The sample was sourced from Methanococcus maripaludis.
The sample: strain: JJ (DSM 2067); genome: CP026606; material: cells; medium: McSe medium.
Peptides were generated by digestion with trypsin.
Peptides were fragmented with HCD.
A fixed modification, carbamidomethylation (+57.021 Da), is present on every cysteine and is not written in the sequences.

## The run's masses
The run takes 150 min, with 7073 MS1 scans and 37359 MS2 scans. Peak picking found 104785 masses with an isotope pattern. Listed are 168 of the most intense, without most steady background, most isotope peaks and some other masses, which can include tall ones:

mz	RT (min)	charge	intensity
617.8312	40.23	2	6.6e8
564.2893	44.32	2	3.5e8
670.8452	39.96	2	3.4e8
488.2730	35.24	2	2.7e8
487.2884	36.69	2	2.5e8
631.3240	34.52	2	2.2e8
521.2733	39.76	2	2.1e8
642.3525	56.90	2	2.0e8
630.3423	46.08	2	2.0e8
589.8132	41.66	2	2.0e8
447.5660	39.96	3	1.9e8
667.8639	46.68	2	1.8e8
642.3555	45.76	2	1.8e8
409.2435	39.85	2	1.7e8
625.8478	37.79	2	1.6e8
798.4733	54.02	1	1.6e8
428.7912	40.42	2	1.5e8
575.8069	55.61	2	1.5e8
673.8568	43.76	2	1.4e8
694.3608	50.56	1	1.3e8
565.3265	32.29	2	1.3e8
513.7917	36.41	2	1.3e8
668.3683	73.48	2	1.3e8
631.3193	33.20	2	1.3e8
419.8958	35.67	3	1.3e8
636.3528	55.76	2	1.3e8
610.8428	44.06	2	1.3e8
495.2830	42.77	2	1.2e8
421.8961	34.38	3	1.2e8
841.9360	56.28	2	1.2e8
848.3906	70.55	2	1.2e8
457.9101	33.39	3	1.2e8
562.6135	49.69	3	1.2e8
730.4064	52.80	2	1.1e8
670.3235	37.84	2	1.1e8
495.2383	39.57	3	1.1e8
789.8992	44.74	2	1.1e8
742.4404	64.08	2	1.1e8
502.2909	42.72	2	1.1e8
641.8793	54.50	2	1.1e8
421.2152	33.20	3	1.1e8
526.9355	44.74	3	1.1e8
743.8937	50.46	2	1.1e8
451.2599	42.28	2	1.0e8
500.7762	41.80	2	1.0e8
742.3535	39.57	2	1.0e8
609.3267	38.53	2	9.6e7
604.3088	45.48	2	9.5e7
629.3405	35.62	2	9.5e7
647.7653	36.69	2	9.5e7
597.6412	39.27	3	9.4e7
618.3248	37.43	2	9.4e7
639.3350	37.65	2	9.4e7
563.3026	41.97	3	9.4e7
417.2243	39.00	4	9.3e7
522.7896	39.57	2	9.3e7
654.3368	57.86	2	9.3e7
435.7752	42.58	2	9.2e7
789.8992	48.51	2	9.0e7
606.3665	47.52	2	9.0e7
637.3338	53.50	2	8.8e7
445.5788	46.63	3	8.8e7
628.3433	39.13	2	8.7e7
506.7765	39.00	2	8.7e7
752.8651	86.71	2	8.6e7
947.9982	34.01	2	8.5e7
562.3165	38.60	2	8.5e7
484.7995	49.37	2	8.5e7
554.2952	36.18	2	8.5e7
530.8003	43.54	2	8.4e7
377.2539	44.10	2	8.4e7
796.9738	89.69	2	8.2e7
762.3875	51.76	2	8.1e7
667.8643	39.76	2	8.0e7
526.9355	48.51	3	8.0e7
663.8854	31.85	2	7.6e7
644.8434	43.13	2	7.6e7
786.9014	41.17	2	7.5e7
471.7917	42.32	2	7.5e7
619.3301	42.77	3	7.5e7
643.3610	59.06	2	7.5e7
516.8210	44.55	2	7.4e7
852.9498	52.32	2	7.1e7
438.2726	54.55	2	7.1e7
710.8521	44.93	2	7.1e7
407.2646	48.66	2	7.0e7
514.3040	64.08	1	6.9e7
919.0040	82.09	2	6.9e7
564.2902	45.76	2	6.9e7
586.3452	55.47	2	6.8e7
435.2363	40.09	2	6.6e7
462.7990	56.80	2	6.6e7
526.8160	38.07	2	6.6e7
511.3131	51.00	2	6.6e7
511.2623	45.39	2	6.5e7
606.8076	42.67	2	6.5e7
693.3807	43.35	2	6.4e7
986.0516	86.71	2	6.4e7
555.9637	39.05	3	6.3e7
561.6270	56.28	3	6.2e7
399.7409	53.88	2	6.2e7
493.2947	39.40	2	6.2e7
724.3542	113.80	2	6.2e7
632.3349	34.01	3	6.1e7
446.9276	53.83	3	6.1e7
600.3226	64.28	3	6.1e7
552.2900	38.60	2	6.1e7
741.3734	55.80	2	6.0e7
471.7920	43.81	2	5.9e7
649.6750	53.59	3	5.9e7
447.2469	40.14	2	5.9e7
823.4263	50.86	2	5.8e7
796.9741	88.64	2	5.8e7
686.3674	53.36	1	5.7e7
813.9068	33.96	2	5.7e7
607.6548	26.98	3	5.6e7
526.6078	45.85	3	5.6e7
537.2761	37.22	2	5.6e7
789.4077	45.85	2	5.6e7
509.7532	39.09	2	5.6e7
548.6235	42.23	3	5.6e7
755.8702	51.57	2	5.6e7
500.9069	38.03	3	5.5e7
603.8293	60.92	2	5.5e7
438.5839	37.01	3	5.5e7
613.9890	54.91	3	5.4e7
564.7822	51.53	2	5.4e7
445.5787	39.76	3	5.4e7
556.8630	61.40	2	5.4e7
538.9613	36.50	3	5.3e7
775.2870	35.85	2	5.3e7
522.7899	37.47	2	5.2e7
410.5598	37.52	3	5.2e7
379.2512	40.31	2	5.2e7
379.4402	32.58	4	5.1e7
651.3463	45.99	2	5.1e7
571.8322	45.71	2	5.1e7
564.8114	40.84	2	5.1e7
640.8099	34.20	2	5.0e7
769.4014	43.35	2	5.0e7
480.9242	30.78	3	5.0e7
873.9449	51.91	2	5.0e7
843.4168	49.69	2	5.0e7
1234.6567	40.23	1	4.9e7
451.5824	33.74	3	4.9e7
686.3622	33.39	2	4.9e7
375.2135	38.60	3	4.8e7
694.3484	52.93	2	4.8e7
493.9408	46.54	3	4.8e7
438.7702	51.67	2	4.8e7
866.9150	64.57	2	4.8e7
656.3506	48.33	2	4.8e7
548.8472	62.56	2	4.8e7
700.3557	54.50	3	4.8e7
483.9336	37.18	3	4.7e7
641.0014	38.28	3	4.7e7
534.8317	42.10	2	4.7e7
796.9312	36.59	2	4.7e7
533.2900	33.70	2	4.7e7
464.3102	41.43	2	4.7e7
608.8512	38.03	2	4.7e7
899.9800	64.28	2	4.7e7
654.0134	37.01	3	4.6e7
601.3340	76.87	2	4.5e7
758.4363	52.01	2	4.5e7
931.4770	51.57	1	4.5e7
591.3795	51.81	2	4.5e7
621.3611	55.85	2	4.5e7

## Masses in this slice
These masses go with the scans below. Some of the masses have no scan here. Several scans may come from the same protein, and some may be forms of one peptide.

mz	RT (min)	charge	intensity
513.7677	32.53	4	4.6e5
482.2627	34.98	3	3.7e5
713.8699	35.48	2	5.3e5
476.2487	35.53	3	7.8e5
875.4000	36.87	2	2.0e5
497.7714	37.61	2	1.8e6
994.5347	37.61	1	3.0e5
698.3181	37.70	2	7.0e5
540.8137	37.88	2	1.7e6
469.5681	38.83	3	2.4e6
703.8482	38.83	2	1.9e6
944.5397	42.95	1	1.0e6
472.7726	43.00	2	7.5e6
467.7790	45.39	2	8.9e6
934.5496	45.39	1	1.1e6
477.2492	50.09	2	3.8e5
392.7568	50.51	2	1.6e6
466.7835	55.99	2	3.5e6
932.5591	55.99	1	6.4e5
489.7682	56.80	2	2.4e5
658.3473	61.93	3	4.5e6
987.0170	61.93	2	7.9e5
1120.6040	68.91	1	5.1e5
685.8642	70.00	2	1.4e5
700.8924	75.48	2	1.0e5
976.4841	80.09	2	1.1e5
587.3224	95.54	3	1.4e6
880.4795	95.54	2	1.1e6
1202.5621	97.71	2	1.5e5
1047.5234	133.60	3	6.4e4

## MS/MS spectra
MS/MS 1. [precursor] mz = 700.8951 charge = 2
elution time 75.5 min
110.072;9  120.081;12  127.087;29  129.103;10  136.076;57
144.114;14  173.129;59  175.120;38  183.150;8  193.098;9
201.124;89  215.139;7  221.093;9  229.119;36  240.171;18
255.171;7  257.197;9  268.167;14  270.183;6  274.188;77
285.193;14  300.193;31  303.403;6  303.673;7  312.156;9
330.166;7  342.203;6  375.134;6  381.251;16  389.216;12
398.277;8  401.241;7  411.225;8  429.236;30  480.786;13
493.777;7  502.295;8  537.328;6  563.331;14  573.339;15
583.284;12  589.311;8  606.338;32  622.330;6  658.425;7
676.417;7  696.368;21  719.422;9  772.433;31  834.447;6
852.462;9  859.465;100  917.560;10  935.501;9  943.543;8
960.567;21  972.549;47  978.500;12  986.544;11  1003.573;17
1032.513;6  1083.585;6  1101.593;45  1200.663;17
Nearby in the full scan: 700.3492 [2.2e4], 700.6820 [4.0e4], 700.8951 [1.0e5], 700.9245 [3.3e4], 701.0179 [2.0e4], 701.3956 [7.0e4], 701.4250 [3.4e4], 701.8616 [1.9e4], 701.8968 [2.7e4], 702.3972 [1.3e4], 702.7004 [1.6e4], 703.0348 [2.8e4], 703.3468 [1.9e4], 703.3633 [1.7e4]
Rank 1: SLVEISAQALDVR (0.99)
Protein: Aspartokinase (H0S71_01715, A0A7J9NP46)
Interpreted peaks: y1+ = 175.120; y2+ = 274.188; y3+ = 389.216; y4+ = 502.295; y5+ = 573.339; y7+ = 772.433; y8+ = 859.465; y9+ = 972.549; y10+ = 1101.593; y11+ = 1200.663; b2+ = 201.124; b3+ = 300.193; b4+ = 429.236; y10-H2O+ = 1083.585; b4-H2O+ = 411.225; a2+ = 173.129; a4+ = 401.241; internal VE = 229.119; internal EIS-H2O = 312.156; internal EIS = 330.166; internal LVE = 342.203

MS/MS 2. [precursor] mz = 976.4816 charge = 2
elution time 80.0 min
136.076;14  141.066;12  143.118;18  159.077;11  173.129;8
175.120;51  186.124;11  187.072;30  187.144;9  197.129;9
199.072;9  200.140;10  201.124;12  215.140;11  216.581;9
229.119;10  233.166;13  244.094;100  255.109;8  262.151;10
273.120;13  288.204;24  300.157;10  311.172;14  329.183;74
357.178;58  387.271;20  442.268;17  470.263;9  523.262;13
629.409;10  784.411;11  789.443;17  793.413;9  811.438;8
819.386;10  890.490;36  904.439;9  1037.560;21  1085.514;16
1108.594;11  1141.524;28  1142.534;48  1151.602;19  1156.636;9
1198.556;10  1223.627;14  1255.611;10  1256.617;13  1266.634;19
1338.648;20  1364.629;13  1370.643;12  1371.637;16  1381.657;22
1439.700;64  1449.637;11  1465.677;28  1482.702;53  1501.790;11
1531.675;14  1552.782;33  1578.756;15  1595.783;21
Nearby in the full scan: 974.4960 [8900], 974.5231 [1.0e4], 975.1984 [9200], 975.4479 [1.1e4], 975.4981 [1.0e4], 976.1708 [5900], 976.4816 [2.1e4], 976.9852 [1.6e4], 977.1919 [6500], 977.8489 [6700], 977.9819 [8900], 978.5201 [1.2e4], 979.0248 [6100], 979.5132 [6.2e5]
Rank 1: DAGIITDDNFTCAK(+43.01)VLR (0.90)
Protein: Aspartokinase (H0S71_01715, A0A7J9NP46)
Interpreted peaks: y1+ = 175.120; y2+ = 288.204; y3+ = 387.271; y5+ = 629.409; y6+ = 789.443; y7+ = 890.490; y8+ = 1037.560; y9+ = 1151.602; y10+ = 1266.634; y11+ = 1381.657; y12+ = 1482.702; y13+ = 1595.783; b2+ = 187.072; b3+ = 244.094; b4+ = 357.178; b5+ = 470.263; y11-NH3+ = 1364.629; y12-NH3+ = 1465.677; y13-NH3+ = 1578.756; a2+ = 159.077; a4+ = 329.183; a5+ = 442.268; internal IT-CO = 187.144; internal IT-H2O = 197.129; internal IT = 215.140

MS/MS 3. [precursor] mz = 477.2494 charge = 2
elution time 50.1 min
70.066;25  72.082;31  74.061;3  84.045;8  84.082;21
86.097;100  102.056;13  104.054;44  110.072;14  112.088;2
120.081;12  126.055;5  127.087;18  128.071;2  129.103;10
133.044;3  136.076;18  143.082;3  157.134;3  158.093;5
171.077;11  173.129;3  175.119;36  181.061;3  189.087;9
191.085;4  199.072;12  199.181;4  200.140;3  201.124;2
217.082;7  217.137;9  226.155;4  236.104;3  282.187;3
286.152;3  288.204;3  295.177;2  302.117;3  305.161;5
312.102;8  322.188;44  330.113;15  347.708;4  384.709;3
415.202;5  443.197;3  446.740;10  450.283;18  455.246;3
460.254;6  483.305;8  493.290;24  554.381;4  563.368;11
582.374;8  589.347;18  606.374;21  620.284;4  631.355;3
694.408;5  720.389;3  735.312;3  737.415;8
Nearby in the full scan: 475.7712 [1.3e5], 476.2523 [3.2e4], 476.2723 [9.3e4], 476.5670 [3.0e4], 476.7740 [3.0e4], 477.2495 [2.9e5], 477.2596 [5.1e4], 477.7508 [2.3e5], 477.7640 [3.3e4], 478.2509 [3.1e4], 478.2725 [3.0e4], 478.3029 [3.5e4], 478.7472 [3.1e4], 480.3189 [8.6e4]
Rank 1: ESMLK(+43.01)FR (0.90)
Protein: DNA repair protein (HNP85_000706, A0A8T4CKX4)
Interpreted peaks: y1+ = 175.119; y2+ = 322.188; y3+ = 493.290; y4+ = 606.374; y5+ = 737.415; b2+ = 217.082; y1-NH3+ = 158.093; y2-NH3+ = 305.161; y4-NH3+ = 589.347; y4-NH3++ = 295.177; y5-NH3+ = 720.389; b2-H2O+ = 199.072; b3-H2O+ = 330.113; b4-H2O+ = 443.197; a1+ = 102.056; a2+ = 189.087; imm E-H2O = 84.045; imm L/I = 86.097; imm M = 104.054; imm R-NH3 = 112.088; imm F = 120.081

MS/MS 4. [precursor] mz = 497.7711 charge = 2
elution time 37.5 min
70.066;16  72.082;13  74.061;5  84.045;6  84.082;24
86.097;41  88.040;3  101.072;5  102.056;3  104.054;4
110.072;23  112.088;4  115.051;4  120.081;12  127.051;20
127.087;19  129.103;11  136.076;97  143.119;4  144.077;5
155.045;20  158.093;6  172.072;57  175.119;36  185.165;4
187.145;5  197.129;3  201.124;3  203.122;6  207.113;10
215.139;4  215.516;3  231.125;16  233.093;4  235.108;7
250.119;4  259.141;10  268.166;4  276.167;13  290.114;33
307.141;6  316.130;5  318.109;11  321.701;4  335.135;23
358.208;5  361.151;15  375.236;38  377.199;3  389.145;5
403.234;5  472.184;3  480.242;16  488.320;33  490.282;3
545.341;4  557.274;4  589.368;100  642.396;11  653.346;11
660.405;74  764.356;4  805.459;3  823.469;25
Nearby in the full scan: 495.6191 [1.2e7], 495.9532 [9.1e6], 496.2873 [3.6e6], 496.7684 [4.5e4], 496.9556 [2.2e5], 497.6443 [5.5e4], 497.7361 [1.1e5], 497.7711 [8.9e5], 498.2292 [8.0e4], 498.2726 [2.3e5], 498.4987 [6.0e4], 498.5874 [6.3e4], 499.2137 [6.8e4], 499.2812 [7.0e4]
Rank 1: GNYATIVTR (0.99)
Protein: Probable tRNA pseudouridine synthase D 2 (truD2, Q6LZL0)
Interpreted peaks: y1+ = 175.119; y2+ = 276.167; y3+ = 375.236; y4+ = 488.320; y5+ = 589.368; y6+ = 660.405; y7+ = 823.469; b2+ = 172.072; b3+ = 335.135; y1-NH3+ = 158.093; y2-NH3+ = 259.141; y3-NH3+ = 358.208; y6-H2O+ = 642.396; y6-H2O++ = 321.701; y7-H2O+ = 805.459; y7-H2O++ = 403.234; b2-NH3+ = 155.045; b3-NH3+ = 318.109; b4-NH3+ = 389.145; a2+ = 144.077; a3+ = 307.141; internal TI-CO = 187.145; internal TI-H2O = 197.129; internal VT = 201.124; internal YA-CO = 207.113; internal TI = 215.139; internal YA = 235.108; imm V = 72.082; imm T = 74.061; imm L/I = 86.097; imm R-NH3 = 112.088; imm Y = 136.076

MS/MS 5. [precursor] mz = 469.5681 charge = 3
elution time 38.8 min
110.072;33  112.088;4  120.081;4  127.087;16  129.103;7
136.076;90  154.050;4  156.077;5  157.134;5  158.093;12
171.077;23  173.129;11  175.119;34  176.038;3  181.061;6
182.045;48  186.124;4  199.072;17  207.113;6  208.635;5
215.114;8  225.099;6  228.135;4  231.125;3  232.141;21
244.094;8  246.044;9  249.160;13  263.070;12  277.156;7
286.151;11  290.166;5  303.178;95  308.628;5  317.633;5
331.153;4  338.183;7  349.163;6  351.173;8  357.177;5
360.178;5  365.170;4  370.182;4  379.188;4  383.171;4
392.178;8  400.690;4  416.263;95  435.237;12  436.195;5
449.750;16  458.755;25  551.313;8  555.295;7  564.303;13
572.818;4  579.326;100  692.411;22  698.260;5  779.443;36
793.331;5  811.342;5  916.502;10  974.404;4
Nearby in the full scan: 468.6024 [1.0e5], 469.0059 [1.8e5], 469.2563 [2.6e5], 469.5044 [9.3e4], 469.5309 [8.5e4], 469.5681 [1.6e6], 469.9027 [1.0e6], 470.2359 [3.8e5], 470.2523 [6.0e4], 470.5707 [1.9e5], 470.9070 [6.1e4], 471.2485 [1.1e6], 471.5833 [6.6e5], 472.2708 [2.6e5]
Rank 1: DM(+15.99)GK(+43.01)HSLYLAGR (0.90)
Protein: Aspartokinase (H0S71_01715, A0A7J9NP46)
Interpreted peaks: y1+ = 175.119; y2+ = 232.141; y3+ = 303.178; y4+ = 416.263; y4++ = 208.635; y5+ = 579.326; y5++ = 290.166; y6+ = 692.411; y7+ = 779.443; y8+ = 916.502; y8++ = 458.755; y10++ = 572.818; b2+ = 263.070; y1-NH3+ = 158.093; y2-NH3+ = 215.114; y3-NH3+ = 286.151; y8-H2O++ = 449.750; y10-NH3++ = 564.303; b2-CH4SO+ = 199.072; b6-NH3+ = 698.260; b7-NH3+ = 811.342; b8-NH3+ = 974.404; internal HS = 225.099; internal LY-CO = 249.160; internal LY = 277.156; internal HSL = 338.183; imm H = 110.072; imm R-NH3 = 112.088; imm Y = 136.076

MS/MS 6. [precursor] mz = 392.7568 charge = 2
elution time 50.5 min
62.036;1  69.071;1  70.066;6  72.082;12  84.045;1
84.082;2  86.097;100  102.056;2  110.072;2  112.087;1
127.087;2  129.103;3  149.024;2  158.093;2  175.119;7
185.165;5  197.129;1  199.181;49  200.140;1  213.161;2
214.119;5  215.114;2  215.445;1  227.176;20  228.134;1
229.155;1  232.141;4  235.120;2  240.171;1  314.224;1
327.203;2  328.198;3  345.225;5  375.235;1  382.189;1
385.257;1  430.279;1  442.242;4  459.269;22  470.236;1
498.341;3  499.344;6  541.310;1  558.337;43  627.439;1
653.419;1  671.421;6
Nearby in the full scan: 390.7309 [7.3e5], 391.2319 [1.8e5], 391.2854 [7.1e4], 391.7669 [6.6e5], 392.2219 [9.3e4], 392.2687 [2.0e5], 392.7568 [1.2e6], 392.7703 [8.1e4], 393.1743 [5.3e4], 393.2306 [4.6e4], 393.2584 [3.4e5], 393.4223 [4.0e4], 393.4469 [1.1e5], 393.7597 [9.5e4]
Rank 1: LLVNLGR (0.99)
Protein: Uncharacterized protein (HNP91_000075, A0A7J9P941)
Interpreted peaks: y1+ = 175.119; y2+ = 232.141; y3+ = 345.225; y4+ = 459.269; y5+ = 558.337; y6+ = 671.421; b2+ = 227.176; y1-NH3+ = 158.093; y2-NH3+ = 215.114; y3-NH3+ = 328.198; y4-NH3+ = 442.242; y5-NH3+ = 541.310; a2+ = 199.181; internal LV-CO = 185.165; internal NL-CO = 200.140; internal LV = 213.161; internal VN = 214.119; internal NL = 228.134; internal LVN = 327.203; imm V = 72.082; imm L/I = 86.097; imm R-NH3 = 112.087

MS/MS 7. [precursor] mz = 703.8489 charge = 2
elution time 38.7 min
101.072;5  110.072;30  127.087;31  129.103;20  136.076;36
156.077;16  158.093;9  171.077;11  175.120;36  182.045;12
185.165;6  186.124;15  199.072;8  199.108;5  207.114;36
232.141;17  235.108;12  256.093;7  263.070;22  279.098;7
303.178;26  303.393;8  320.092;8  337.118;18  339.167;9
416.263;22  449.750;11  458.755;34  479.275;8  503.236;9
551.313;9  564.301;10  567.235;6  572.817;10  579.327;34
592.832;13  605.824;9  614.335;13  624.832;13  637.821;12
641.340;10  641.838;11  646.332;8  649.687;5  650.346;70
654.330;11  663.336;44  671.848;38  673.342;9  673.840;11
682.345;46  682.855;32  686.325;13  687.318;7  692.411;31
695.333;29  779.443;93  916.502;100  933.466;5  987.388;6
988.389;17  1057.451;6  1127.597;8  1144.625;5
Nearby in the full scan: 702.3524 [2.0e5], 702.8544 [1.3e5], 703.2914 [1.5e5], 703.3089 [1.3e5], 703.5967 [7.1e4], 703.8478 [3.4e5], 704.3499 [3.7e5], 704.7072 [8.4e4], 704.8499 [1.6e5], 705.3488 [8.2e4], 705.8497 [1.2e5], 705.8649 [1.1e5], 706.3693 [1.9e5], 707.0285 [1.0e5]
The same neutral mass as scan 5, at another charge and at about the same time. Shared peaks include scan 5's y3+, y4+, y5+, y6+, y7+, y8+, y8++ and y10++.
Rank 1: DM(+15.99)GK(+43.01)HSLYLAGR (0.90)
Protein: Aspartokinase (H0S71_01715, A0A7J9NP46)
Interpreted peaks: y1+ = 175.120; y2+ = 232.141; y3+ = 303.178; y4+ = 416.263; y5+ = 579.327; y6+ = 692.411; y7+ = 779.443; y8+ = 916.502; y8++ = 458.755; y10+ = 1144.625; y10++ = 572.817; y11++ = 646.332; b2+ = 263.070; b3+ = 320.092; y1-NH3+ = 158.093; y8-H2O++ = 449.750; y10-NH3+ = 1127.597; y10-NH3++ = 564.301; y11-CH4SO++ = 614.335; y11-NH3++ = 637.821; b2-CH4SO+ = 199.072; b3-CH4SO+ = 256.093; precursor-CH4SO++ = 671.848; precursor-NH3++ = 695.333; imm H = 110.072; imm Y = 136.076

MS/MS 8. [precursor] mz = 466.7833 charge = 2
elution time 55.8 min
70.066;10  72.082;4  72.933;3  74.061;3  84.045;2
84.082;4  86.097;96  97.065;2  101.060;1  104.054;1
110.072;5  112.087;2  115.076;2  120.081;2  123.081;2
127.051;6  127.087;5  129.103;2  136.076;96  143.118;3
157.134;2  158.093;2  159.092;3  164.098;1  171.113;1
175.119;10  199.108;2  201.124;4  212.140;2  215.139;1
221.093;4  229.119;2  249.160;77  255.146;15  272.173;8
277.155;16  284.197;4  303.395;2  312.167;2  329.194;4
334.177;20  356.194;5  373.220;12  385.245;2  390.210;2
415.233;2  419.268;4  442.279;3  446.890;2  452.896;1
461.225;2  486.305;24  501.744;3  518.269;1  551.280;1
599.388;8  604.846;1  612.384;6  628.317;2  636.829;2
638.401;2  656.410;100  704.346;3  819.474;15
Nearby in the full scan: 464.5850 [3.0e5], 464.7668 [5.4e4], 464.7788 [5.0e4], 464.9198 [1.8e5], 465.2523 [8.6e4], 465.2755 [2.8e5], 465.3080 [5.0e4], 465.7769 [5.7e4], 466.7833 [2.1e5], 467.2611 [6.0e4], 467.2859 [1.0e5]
Rank 1: LYGLITPR (0.99)
Protein: ATP-binding cassette subfamily E protein 1 (HNP85_001804, A0A8T4CPG6)
Interpreted peaks: y1+ = 175.119; y2+ = 272.173; y3+ = 373.220; y4+ = 486.305; y5+ = 599.388; y6+ = 656.410; y7+ = 819.474; b2+ = 277.155; b3+ = 334.177; y1-NH3+ = 158.093; y2-NH3+ = 255.146; y3-NH3+ = 356.194; y6-H2O+ = 638.401; a2+ = 249.160; internal GL-CO = 143.118; internal GL = 171.113; internal TP = 199.108; internal IT = 215.139; internal YG = 221.093; internal GLI = 284.197; internal GLIT = 385.245; imm P = 70.066; imm T = 74.061; imm L/I = 86.097; imm R-NH3 = 112.087; imm Y = 136.076

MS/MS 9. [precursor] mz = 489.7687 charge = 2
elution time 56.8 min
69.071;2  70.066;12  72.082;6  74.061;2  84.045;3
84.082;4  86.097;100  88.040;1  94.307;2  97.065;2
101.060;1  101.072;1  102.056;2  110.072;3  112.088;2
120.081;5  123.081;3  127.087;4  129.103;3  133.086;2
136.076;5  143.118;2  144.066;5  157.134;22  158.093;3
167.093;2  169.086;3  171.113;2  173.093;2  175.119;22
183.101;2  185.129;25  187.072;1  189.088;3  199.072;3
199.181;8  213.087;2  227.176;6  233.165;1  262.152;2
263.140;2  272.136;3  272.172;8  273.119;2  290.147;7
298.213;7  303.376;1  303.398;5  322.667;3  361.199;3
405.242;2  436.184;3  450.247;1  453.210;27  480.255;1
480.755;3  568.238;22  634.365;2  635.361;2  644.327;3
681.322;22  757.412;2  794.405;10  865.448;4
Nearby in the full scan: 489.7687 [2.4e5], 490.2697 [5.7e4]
Rank 1: LAILDYDR (0.99)
Protein: ATP-binding cassette subfamily E protein 1 (HNP85_001804, A0A8T4CPG6)
Interpreted peaks: y1+ = 175.119; y2+ = 290.147; y3+ = 453.210; y4+ = 568.238; y5+ = 681.322; y6+ = 794.405; y7+ = 865.448; b2+ = 185.129; b3+ = 298.213; y1-NH3+ = 158.093; y2-H2O+ = 272.136; y2-NH3+ = 273.119; y3-NH3+ = 436.184; a2+ = 157.134; internal IL-CO = 199.181; internal IL = 227.176; imm L/I = 86.097; imm D = 88.040; imm R-NH3 = 112.088; imm Y = 136.076

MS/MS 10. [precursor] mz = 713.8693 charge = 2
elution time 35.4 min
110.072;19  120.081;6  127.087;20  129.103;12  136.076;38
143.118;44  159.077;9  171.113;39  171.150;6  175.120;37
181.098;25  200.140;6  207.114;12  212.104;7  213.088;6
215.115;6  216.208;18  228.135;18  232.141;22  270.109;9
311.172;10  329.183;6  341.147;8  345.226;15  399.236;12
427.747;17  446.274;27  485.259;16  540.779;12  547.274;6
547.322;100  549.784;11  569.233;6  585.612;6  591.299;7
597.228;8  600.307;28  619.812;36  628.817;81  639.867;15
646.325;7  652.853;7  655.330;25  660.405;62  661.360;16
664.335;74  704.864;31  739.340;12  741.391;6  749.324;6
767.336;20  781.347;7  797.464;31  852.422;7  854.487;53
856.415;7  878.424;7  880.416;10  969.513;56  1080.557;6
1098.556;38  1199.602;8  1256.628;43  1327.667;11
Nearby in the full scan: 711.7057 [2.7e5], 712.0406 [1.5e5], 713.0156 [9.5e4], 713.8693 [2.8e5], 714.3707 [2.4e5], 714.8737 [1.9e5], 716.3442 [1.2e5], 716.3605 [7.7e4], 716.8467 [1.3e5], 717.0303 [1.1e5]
Rank 1: VAGTEDGHITTLGR (0.99)
Protein: Aspartokinase (H0S71_01715, A0A7J9NP46)
Interpreted peaks: y1+ = 175.120; y2+ = 232.141; y3+ = 345.226; y4+ = 446.274; y5+ = 547.322; y6+ = 660.405; y7+ = 797.464; y7++ = 399.236; y8+ = 854.487; y8++ = 427.747; y9+ = 969.513; y9++ = 485.259; y10+ = 1098.556; y10++ = 549.784; y11+ = 1199.602; y11++ = 600.307; y12+ = 1256.628; y12++ = 628.817; y13+ = 1327.667; y13++ = 664.335; b2+ = 171.113; b3+ = 228.135; b4+ = 329.183; b8+ = 767.336; b9+ = 880.416; y2-NH3+ = 215.115; y10-H2O+ = 1080.557; y10-H2O++ = 540.779; y11-H2O++ = 591.299; y12-H2O++ = 619.812; y13-H2O++ = 655.330; b4-H2O+ = 311.172; b8-H2O+ = 749.324; a2+ = 143.118; a3+ = 200.140; a8+ = 739.340; a9+ = 852.422; precursor-H2O++ = 704.864; internal GT = 159.077; imm H = 110.072

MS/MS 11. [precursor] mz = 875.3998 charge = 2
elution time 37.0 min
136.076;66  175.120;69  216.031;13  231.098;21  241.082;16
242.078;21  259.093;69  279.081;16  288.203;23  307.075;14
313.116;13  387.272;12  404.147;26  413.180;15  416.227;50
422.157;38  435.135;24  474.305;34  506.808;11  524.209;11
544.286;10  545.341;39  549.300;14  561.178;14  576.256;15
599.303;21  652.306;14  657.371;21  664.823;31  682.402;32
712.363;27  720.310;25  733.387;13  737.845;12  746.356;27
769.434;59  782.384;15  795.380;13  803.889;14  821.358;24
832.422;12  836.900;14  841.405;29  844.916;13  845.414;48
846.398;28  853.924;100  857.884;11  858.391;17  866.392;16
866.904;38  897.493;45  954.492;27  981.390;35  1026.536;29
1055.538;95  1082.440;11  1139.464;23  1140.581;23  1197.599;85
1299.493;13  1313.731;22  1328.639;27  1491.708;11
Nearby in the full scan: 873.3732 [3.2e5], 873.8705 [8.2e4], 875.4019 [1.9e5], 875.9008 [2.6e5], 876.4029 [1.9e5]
Rank 1: EEYMGNEQSHASVIR (0.99)
Protein: Agmatinase (HNP85_001300, A0A8T4H460)
Interpreted peaks: y1+ = 175.120; y2+ = 288.203; y3+ = 387.272; y4+ = 474.305; y5+ = 545.341; y6+ = 682.402; y7+ = 769.434; y8+ = 897.493; y9+ = 1026.536; y10+ = 1140.581; y11+ = 1197.599; y11++ = 599.303; y12+ = 1328.639; y12++ = 664.823; y13+ = 1491.708; y13++ = 746.356; b2+ = 259.093; b3+ = 422.157; y13-NH3++ = 737.845; b2-H2O+ = 241.082; b3-H2O+ = 404.147; a2+ = 231.098; precursor-H2O++ = 866.392; imm Y = 136.076

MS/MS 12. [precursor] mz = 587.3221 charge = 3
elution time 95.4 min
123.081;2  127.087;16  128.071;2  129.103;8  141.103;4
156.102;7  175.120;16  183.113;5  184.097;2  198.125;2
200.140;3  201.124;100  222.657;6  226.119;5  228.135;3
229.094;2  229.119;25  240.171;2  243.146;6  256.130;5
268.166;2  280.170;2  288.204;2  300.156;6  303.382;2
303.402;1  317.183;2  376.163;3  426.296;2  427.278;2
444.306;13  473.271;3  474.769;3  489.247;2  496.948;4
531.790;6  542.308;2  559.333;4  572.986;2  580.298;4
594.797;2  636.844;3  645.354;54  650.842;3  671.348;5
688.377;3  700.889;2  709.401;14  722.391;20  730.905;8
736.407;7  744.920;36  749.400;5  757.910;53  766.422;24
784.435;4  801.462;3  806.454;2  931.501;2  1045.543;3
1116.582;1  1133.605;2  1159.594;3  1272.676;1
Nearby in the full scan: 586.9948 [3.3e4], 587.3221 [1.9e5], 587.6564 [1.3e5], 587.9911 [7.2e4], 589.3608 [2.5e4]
Rank 1: DIAK(+43.01)INNFIEDLRR (0.90)
Protein: Aspartokinase (H0S71_01715, A0A7J9NP46)
Interpreted peaks: y1+ = 175.120; y3+ = 444.306; y3++ = 222.657; y4+ = 559.333; y4++ = 280.170; y5+ = 688.377; y6+ = 801.462; y7++ = 474.769; y8++ = 531.790; y10++ = 645.354; y11++ = 730.905; y12++ = 766.422; b2+ = 229.119; b3+ = 300.156; y3-H2O+ = 426.296; y3-NH3+ = 427.278; y4-NH3+ = 542.308; y5-NH3+ = 671.348; y6-NH3+ = 784.435; y7-NH3+ = 931.501; y8-NH3+ = 1045.543; y9-NH3+ = 1159.594; y9-NH3++ = 580.298; y10-NH3+ = 1272.676; y10-NH3++ = 636.844; y11-NH3++ = 722.391; y12-NH3++ = 757.910; a2+ = 201.124; internal IN-CO = 200.140; internal IN = 228.135; internal NN = 229.094; internal AK(+43.01) = 243.146; internal NNF = 376.163; internal INNF = 489.247

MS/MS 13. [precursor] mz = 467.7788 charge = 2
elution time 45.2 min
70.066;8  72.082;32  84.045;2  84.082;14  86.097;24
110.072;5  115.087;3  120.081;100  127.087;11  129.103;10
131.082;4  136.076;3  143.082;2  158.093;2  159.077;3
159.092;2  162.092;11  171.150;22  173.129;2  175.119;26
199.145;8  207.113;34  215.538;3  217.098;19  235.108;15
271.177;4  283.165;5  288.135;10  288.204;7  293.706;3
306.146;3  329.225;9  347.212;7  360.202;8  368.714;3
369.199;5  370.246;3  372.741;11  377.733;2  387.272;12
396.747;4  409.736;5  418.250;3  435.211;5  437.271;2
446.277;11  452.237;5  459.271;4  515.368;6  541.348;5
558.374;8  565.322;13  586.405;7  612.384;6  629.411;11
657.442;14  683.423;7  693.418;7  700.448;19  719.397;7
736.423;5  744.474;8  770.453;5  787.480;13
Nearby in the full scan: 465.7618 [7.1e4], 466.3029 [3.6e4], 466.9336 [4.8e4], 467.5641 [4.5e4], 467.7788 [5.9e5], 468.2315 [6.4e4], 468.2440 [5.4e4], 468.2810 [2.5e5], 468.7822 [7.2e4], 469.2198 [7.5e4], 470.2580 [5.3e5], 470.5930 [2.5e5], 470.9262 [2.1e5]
Rank 1: FSAAK(+43.01)VIR (0.90)
Protein: ATP-binding cassette subfamily E protein 1 (HNP85_001804, A0A8T4CPG6)
Interpreted peaks: y1+ = 175.119; y2+ = 288.204; y3+ = 387.272; y4+ = 558.374; y5+ = 629.411; y6+ = 700.448; y7+ = 787.480; b2+ = 235.108; b3+ = 306.146; y1-NH3+ = 158.093; y2-NH3+ = 271.177; y3-NH3+ = 370.246; y4-NH3+ = 541.348; y5-NH3+ = 612.384; y6-NH3+ = 683.423; y7-NH3+ = 770.453; b2-H2O+ = 217.098; b3-H2O+ = 288.135; a2+ = 207.113; internal AA-CO = 115.087; internal SA-CO = 131.082; internal AA = 143.082; internal SA = 159.077; imm V = 72.082; imm L/I = 86.097; imm F = 120.081

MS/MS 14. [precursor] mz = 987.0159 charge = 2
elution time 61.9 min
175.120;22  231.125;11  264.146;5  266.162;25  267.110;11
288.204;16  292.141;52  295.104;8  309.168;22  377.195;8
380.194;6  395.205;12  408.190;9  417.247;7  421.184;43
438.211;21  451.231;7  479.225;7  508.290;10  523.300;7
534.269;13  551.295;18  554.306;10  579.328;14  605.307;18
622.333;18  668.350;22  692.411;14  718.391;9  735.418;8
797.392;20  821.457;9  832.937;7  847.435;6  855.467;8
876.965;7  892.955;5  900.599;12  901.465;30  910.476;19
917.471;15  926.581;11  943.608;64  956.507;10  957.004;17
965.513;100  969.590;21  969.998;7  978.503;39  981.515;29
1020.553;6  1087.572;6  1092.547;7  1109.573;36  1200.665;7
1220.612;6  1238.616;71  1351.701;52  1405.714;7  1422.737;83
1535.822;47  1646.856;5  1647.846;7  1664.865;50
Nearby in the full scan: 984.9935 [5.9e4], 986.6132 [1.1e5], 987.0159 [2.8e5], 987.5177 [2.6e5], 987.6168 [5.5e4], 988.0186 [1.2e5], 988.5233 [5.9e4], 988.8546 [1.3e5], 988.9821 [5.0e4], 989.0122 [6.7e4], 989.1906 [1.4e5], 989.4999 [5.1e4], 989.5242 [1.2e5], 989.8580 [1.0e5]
Rank 1: K(+43.01)HEIAIEQAIENHEIR (0.55) or (+43.01)-KHEIAIEQAIENHEIR (0.35)
Protein: Aspartokinase (H0S71_01715, A0A7J9NP46)
Interpreted peaks (top candidate): y1+ = 175.120; y2+ = 288.204; y3+ = 417.247; y4+ = 554.306; y5+ = 668.350; y6+ = 797.392; y7+ = 910.476; y8+ = 981.515; y9+ = 1109.573; y10+ = 1238.616; y11+ = 1351.701; y12+ = 1422.737; y13+ = 1535.822; y14+ = 1664.865; y14++ = 832.937; y15++ = 901.465; b2+ = 309.168; b3+ = 438.211; b4+ = 551.295; b5+ = 622.333; b6+ = 735.418; y9-NH3+ = 1092.547; y10-H2O+ = 1220.612; y12-NH3+ = 1405.714; y14-H2O+ = 1646.856; y14-NH3+ = 1647.846; y15-NH3++ = 892.955; b2-NH3+ = 292.141; b3-NH3+ = 421.184; b4-NH3+ = 534.269; b5-NH3+ = 605.307; b6-NH3+ = 718.391; b7-NH3+ = 847.435; a4+ = 523.300; precursor-NH3++ = 978.503; internal HE = 267.110; internal HEI = 380.194; internal HEIA = 451.231

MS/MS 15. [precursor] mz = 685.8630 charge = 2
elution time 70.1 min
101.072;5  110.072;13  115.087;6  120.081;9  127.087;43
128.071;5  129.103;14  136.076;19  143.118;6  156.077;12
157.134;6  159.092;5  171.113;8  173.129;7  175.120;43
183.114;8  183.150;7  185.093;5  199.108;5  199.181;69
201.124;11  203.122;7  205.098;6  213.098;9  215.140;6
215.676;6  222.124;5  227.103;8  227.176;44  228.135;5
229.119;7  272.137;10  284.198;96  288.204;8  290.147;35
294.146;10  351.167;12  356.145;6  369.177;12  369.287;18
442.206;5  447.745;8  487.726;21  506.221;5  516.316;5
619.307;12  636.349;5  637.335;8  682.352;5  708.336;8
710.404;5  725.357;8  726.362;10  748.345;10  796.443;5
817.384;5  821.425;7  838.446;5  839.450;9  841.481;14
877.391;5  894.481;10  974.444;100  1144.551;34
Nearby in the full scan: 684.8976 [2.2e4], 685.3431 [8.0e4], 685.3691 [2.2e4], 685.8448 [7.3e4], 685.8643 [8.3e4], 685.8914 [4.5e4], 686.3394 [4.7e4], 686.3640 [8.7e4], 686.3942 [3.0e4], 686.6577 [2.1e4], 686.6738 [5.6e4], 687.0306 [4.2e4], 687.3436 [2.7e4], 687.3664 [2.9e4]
Rank 1: IIGLPEELTDDR (0.99)
Protein: ATP-binding cassette subfamily E protein 1 (HNP85_001804, A0A8T4CPG6)
Interpreted peaks: y1+ = 175.120; y2+ = 290.147; y4+ = 506.221; y5+ = 619.307; y6+ = 748.345; y7+ = 877.391; y8+ = 974.444; y8++ = 487.726; y10+ = 1144.551; b2+ = 227.176; b3+ = 284.198; y2-H2O+ = 272.137; a2+ = 199.181; internal IG-CO = 143.118; internal IG = 171.113; internal PE-CO = 199.108; internal LT = 215.140; internal PE = 227.103; internal PEE = 356.145

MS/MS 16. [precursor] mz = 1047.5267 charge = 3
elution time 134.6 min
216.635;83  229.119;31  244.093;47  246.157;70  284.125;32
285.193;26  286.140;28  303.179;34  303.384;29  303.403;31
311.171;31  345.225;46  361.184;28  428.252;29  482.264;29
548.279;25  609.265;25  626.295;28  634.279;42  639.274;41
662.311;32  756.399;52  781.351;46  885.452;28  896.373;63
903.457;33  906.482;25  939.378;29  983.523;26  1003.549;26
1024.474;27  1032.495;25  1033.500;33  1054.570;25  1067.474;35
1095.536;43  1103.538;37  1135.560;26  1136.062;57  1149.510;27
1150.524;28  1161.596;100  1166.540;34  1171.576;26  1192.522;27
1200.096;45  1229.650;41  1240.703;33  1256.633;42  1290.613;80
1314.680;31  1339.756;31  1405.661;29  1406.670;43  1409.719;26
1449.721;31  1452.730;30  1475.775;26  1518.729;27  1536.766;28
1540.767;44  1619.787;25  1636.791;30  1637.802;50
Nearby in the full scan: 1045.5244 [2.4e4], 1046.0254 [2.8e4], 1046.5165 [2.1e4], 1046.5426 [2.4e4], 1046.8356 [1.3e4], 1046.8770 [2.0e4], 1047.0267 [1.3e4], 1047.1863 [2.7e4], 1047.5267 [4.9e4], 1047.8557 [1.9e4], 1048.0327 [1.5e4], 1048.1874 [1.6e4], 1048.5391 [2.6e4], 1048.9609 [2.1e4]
Rank 1: VSIAACLSQDADLYLIDEPSAFLDVEQR at M+2 (0.60)
Protein: ATP-binding cassette subfamily E protein 1 (HNP85_001804, A0A8T4CPG6), if the peptide is right
Interpreted peaks: y2+ = 303.179; y7+ = 906.482; y10+ = 1161.596; y11+ = 1290.613; y12+ = 1405.661; y13+ = 1518.729; y12+ M+1 = 1406.670

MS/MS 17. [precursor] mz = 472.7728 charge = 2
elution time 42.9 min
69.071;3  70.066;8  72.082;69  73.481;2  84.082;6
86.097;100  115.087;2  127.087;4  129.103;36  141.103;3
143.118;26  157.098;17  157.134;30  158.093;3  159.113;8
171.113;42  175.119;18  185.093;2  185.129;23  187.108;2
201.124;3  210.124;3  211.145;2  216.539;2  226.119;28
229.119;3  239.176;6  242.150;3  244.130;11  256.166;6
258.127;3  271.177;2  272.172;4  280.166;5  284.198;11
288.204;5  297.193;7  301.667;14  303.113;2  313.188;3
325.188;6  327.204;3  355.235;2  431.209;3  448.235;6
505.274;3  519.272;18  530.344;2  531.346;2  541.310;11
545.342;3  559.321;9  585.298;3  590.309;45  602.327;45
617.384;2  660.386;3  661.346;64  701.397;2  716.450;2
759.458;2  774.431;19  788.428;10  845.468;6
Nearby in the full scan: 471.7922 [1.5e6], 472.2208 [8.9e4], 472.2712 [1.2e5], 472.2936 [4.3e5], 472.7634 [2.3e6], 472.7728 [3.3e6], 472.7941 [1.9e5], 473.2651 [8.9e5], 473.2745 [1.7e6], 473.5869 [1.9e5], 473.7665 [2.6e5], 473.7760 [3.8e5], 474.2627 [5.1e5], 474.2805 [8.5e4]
Rank 1: VAIAAACLR (0.99)
Protein: ATP-binding cassette subfamily E protein 1 (HNP85_001804, A0A8T4CPG6)
Interpreted peaks: y1+ = 175.119; y2+ = 288.204; y3+ = 448.235; y4+ = 519.272; y5+ = 590.309; y6+ = 661.346; y7+ = 774.431; y8+ = 845.468; b2+ = 171.113; b3+ = 284.198; b4+ = 355.235; y1-NH3+ = 158.093; y2-NH3+ = 271.177; y3-NH3+ = 431.209; a2+ = 143.118; internal AI-CO = 157.134; internal AI = 185.129; internal AIA = 256.166; internal AAC = 303.113; internal AIAA = 327.204; imm V = 72.082; imm L/I = 86.097

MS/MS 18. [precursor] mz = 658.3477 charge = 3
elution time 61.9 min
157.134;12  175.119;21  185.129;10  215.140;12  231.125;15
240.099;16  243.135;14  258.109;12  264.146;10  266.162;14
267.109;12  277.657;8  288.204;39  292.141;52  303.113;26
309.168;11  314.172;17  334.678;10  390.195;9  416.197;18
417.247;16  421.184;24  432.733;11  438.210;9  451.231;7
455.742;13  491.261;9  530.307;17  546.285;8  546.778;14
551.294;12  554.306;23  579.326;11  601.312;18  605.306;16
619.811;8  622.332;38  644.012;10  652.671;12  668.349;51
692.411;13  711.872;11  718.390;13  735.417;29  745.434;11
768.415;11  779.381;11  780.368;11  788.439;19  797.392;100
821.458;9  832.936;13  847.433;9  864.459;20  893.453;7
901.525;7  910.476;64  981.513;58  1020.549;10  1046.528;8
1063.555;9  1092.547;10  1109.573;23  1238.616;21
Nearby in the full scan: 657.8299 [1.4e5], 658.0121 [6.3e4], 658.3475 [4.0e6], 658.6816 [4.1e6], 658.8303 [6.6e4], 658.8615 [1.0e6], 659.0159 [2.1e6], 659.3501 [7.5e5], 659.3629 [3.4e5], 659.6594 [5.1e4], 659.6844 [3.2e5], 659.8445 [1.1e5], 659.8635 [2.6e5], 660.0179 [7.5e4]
Rank 1: K(+43.01)HEIAIEQAIENHEIR (0.55) or (+43.01)-KHEIAIEQAIENHEIR (0.35)
Protein: Aspartokinase (H0S71_01715, A0A7J9NP46)
Interpreted peaks (top candidate): y1+ = 175.119; y2+ = 288.204; y3+ = 417.247; y4+ = 554.306; y4++ = 277.657; y5+ = 668.349; y5++ = 334.678; y6+ = 797.392; y7+ = 910.476; y7++ = 455.742; y8+ = 981.513; y8++ = 491.261; y9+ = 1109.573; y10+ = 1238.616; y10++ = 619.811; y12++ = 711.872; y13++ = 768.415; y14++ = 832.936; y15+++ = 601.312; b2+ = 309.168; b3+ = 438.210; b4+ = 551.294; b5+ = 622.332; b6+ = 735.417; b7+ = 864.459; b7++ = 432.733; b9+ = 1063.555; y6-H2O+ = 779.381; y6-NH3+ = 780.368; y6-H2O++ = 390.195; y7-NH3+ = 893.453; y9-NH3+ = 1092.547; y9-H2O++ = 546.285; y9-NH3++ = 546.778; b2-NH3+ = 292.141; b3-NH3+ = 421.184; b5-NH3+ = 605.306; b6-NH3+ = 718.390; b7-NH3+ = 847.433; b9-NH3+ = 1046.528; precursor-NH3+++ = 652.671; internal IA-CO = 157.134; internal IA = 185.129; internal EI-CO = 215.140; internal EQ-H2O = 240.099; internal EI = 243.135; internal EQ = 258.109; internal HE = 267.109; internal EIA = 314.172; internal HEIA = 451.231

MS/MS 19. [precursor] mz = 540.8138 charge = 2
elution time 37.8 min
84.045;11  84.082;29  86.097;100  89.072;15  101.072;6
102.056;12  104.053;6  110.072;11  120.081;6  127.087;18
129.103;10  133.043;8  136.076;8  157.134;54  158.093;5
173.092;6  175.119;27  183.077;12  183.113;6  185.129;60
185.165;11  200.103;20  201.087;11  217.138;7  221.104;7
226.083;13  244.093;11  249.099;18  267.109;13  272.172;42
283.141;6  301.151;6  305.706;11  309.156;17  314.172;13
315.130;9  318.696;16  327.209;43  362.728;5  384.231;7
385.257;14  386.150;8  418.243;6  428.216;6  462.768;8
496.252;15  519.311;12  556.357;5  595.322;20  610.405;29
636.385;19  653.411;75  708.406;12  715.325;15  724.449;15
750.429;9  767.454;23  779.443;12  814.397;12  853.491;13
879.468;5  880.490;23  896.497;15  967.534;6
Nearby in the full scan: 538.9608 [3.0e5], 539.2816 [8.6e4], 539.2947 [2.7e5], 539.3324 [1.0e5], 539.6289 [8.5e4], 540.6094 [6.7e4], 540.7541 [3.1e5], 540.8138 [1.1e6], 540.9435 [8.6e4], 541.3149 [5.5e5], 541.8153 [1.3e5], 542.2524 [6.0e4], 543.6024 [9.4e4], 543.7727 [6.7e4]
Rank 1: LAENPK(+43.01)IPR (0.90)
Protein: DNA repair protein (HNP85_000706, A0A8T4CKX4)
Interpreted peaks: y1+ = 175.119; y2+ = 272.172; y3+ = 385.257; y4+ = 556.357; y5+ = 653.411; y5++ = 327.209; y6+ = 767.454; y6++ = 384.231; y7+ = 896.497; y8+ = 967.534; b2+ = 185.129; b3+ = 314.172; b4+ = 428.216; y1-NH3+ = 158.093; y5-NH3+ = 636.385; y5-NH3++ = 318.696; y6-NH3+ = 750.429; y7-NH3+ = 879.468; a2+ = 157.134; internal AE-CO = 173.092; internal AE-H2O = 183.077; internal AE = 201.087; internal EN-H2O = 226.083; internal EN = 244.093; internal AEN = 315.130; imm E-H2O = 84.045; imm L/I = 86.097; imm E = 102.056

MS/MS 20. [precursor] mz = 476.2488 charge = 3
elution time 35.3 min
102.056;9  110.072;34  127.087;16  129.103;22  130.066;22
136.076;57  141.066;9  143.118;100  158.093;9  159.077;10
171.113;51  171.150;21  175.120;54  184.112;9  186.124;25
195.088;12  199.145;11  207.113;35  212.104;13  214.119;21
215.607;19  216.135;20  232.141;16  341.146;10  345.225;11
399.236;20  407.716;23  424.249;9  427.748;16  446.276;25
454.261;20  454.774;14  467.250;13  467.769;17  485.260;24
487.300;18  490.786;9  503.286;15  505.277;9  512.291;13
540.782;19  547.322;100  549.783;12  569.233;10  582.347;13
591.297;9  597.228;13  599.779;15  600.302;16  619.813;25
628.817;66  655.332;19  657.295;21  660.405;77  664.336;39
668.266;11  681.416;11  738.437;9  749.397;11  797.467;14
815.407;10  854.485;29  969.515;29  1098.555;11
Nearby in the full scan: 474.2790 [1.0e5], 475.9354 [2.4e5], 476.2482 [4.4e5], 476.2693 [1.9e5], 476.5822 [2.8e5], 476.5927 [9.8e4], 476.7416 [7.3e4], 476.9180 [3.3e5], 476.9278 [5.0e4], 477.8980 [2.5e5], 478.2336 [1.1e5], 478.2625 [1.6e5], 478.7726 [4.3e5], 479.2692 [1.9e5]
Same neutral mass as scan 10, in a different charge state and at about the same time. Recurring here: scan 10's y8++, y9+, y9++, y10+, y10++, y11++, y12++ and y13++.
Rank 1: VAGTEDGHITTLGR (0.99)
Protein: Aspartokinase (H0S71_01715, A0A7J9NP46)
Interpreted peaks: y1+ = 175.120; y2+ = 232.141; y3+ = 345.225; y4+ = 446.276; y5+ = 547.322; y6+ = 660.405; y7+ = 797.467; y7++ = 399.236; y8+ = 854.485; y8++ = 427.748; y9+ = 969.515; y9++ = 485.260; y10+ = 1098.555; y10++ = 549.783; y11++ = 600.302; y12++ = 628.817; y13++ = 664.336; b2+ = 171.113; y1-NH3+ = 158.093; y10-H2O++ = 540.782; y11-H2O++ = 591.297; y12-H2O++ = 619.813; y13-H2O++ = 655.332; a2+ = 143.118; internal GT-H2O = 141.066; internal GT = 159.077; internal GH = 195.088; imm E = 102.056; imm H = 110.072

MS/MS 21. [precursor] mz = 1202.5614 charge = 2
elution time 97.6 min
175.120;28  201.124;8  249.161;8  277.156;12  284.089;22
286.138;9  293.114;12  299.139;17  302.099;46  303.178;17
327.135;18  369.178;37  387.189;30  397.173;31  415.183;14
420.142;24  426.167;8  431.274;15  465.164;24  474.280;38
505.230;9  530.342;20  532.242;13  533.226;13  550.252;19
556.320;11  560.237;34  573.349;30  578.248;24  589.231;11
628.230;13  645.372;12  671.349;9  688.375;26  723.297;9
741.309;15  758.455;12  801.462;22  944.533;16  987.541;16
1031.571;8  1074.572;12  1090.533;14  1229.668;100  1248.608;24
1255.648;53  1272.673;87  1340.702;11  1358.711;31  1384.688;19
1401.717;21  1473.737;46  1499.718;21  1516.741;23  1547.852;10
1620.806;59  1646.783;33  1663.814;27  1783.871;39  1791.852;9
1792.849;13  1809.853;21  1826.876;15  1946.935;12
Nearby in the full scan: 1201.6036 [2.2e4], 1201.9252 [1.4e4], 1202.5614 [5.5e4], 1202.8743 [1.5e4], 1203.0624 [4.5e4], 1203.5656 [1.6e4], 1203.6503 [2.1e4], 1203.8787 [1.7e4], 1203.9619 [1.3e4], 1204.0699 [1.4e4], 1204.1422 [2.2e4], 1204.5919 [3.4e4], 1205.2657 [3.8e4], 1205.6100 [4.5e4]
Rank 1: EGDIYYFDEPTSWLDVK(+43.01)QR (0.90)
Protein: ATP-binding cassette subfamily E protein 1 (HNP85_001804, A0A8T4CPG6)
Interpreted peaks: y1+ = 175.120; y2+ = 303.178; y3+ = 474.280; y4+ = 573.349; y5+ = 688.375; y6+ = 801.462; y7+ = 987.541; y8+ = 1074.572; y10+ = 1272.673; y11+ = 1401.717; y12+ = 1516.741; y13+ = 1663.814; y14+ = 1826.876; b3+ = 302.099; b4+ = 415.183; b5+ = 578.248; b6+ = 741.309; y4-NH3+ = 556.320; y5-NH3+ = 671.349; y10-NH3+ = 1255.648; y11-NH3+ = 1384.688; y12-NH3+ = 1499.718; y13-NH3+ = 1646.783; y14-NH3+ = 1809.853; b3-H2O+ = 284.089; b4-H2O+ = 397.173; b5-H2O+ = 560.237; b6-H2O+ = 723.297; a4+ = 387.189; a5+ = 550.252; internal IY-CO = 249.161; internal IY = 277.156; internal GDI = 286.138; internal YY-CO = 299.139; internal YY = 327.135; internal YFD = 426.167; internal YYFD = 589.231

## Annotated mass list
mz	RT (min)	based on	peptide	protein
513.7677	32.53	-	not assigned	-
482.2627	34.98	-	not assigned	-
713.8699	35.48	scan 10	VAGTEDGHITTLGR	Aspartokinase (A0A7J9NP46)
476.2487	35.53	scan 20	VAGTEDGHITTLGR	Aspartokinase (A0A7J9NP46)
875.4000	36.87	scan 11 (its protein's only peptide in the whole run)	EEYMGNEQSHASVIR	Agmatinase (A0A8T4H460) (rests on one peptide)
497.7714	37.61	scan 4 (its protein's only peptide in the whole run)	GNYATIVTR	truD2 (rests on one peptide)
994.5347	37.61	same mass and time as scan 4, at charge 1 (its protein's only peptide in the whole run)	GNYATIVTR	truD2 (rests on one peptide)
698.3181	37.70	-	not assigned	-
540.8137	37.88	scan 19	LAENPK(+43.01)IPR	DNA repair protein (A0A8T4CKX4)
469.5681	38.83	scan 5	DM(+15.99)GK(+43.01)HSLYLAGR	Aspartokinase (A0A7J9NP46)
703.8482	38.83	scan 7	DM(+15.99)GK(+43.01)HSLYLAGR	Aspartokinase (A0A7J9NP46)
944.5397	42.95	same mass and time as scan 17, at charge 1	VAIAAACLR	ATP-binding cassette subfamily E protein 1 (A0A8T4CPG6)
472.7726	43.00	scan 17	VAIAAACLR	ATP-binding cassette subfamily E protein 1 (A0A8T4CPG6)
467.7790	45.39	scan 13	FSAAK(+43.01)VIR	ATP-binding cassette subfamily E protein 1 (A0A8T4CPG6)
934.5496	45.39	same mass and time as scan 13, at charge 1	FSAAK(+43.01)VIR	ATP-binding cassette subfamily E protein 1 (A0A8T4CPG6)
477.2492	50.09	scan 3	ESMLK(+43.01)FR	DNA repair protein (A0A8T4CKX4)
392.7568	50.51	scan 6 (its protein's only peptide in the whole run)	LLVNLGR	Uncharacterized protein (A0A7J9P941) (rests on one peptide)
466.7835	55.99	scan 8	LYGLITPR	ATP-binding cassette subfamily E protein 1 (A0A8T4CPG6)
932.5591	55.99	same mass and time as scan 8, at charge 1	LYGLITPR	ATP-binding cassette subfamily E protein 1 (A0A8T4CPG6)
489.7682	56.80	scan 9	LAILDYDR	ATP-binding cassette subfamily E protein 1 (A0A8T4CPG6)
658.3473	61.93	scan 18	K(+43.01)HEIAIEQAIENHEIR (site uncertain)	Aspartokinase (A0A7J9NP46)
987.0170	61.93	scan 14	K(+43.01)HEIAIEQAIENHEIR (site uncertain)	Aspartokinase (A0A7J9NP46)
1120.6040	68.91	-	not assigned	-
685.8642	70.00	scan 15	IIGLPEELTDDR	ATP-binding cassette subfamily E protein 1 (A0A8T4CPG6)
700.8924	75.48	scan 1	SLVEISAQALDVR	Aspartokinase (A0A7J9NP46)
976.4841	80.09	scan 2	DAGIITDDNFTCAK(+43.01)VLR	Aspartokinase (A0A7J9NP46)
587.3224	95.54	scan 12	DIAK(+43.01)INNFIEDLRR	Aspartokinase (A0A7J9NP46)
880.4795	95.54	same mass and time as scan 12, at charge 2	DIAK(+43.01)INNFIEDLRR	Aspartokinase (A0A7J9NP46)
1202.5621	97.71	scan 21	EGDIYYFDEPTSWLDVK(+43.01)QR	ATP-binding cassette subfamily E protein 1 (A0A8T4CPG6)
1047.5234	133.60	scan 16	VSIAACLSQDADLYLIDEPSAFLDVEQR at M+2 (uncertain)	ATP-binding cassette subfamily E protein 1 (A0A8T4CPG6), if the peptide is right

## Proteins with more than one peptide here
- Scans 1, 2, 5, 7, 10, 12, 14, 18 and 20: 6 peptides of Aspartokinase (H0S71_01715, A0A7J9NP46). These scans cover residues 48-90, 143-171 and 194-207 of its 468 residues.
- Scans 3 and 19: 2 peptides of DNA repair protein (HNP85_000706, A0A8T4CKX4). These scans cover residues 158-173 of its 406 residues.
- Scans 8, 9, 13, 15, 17 and 21: 6 peptides of ATP-binding cassette subfamily E protein 1 (HNP85_001804, A0A8T4CPG6). These scans cover residues 4-11, 68-79, 91-98 and 221-256 of its 590 residues. Scan 16 may belong here too.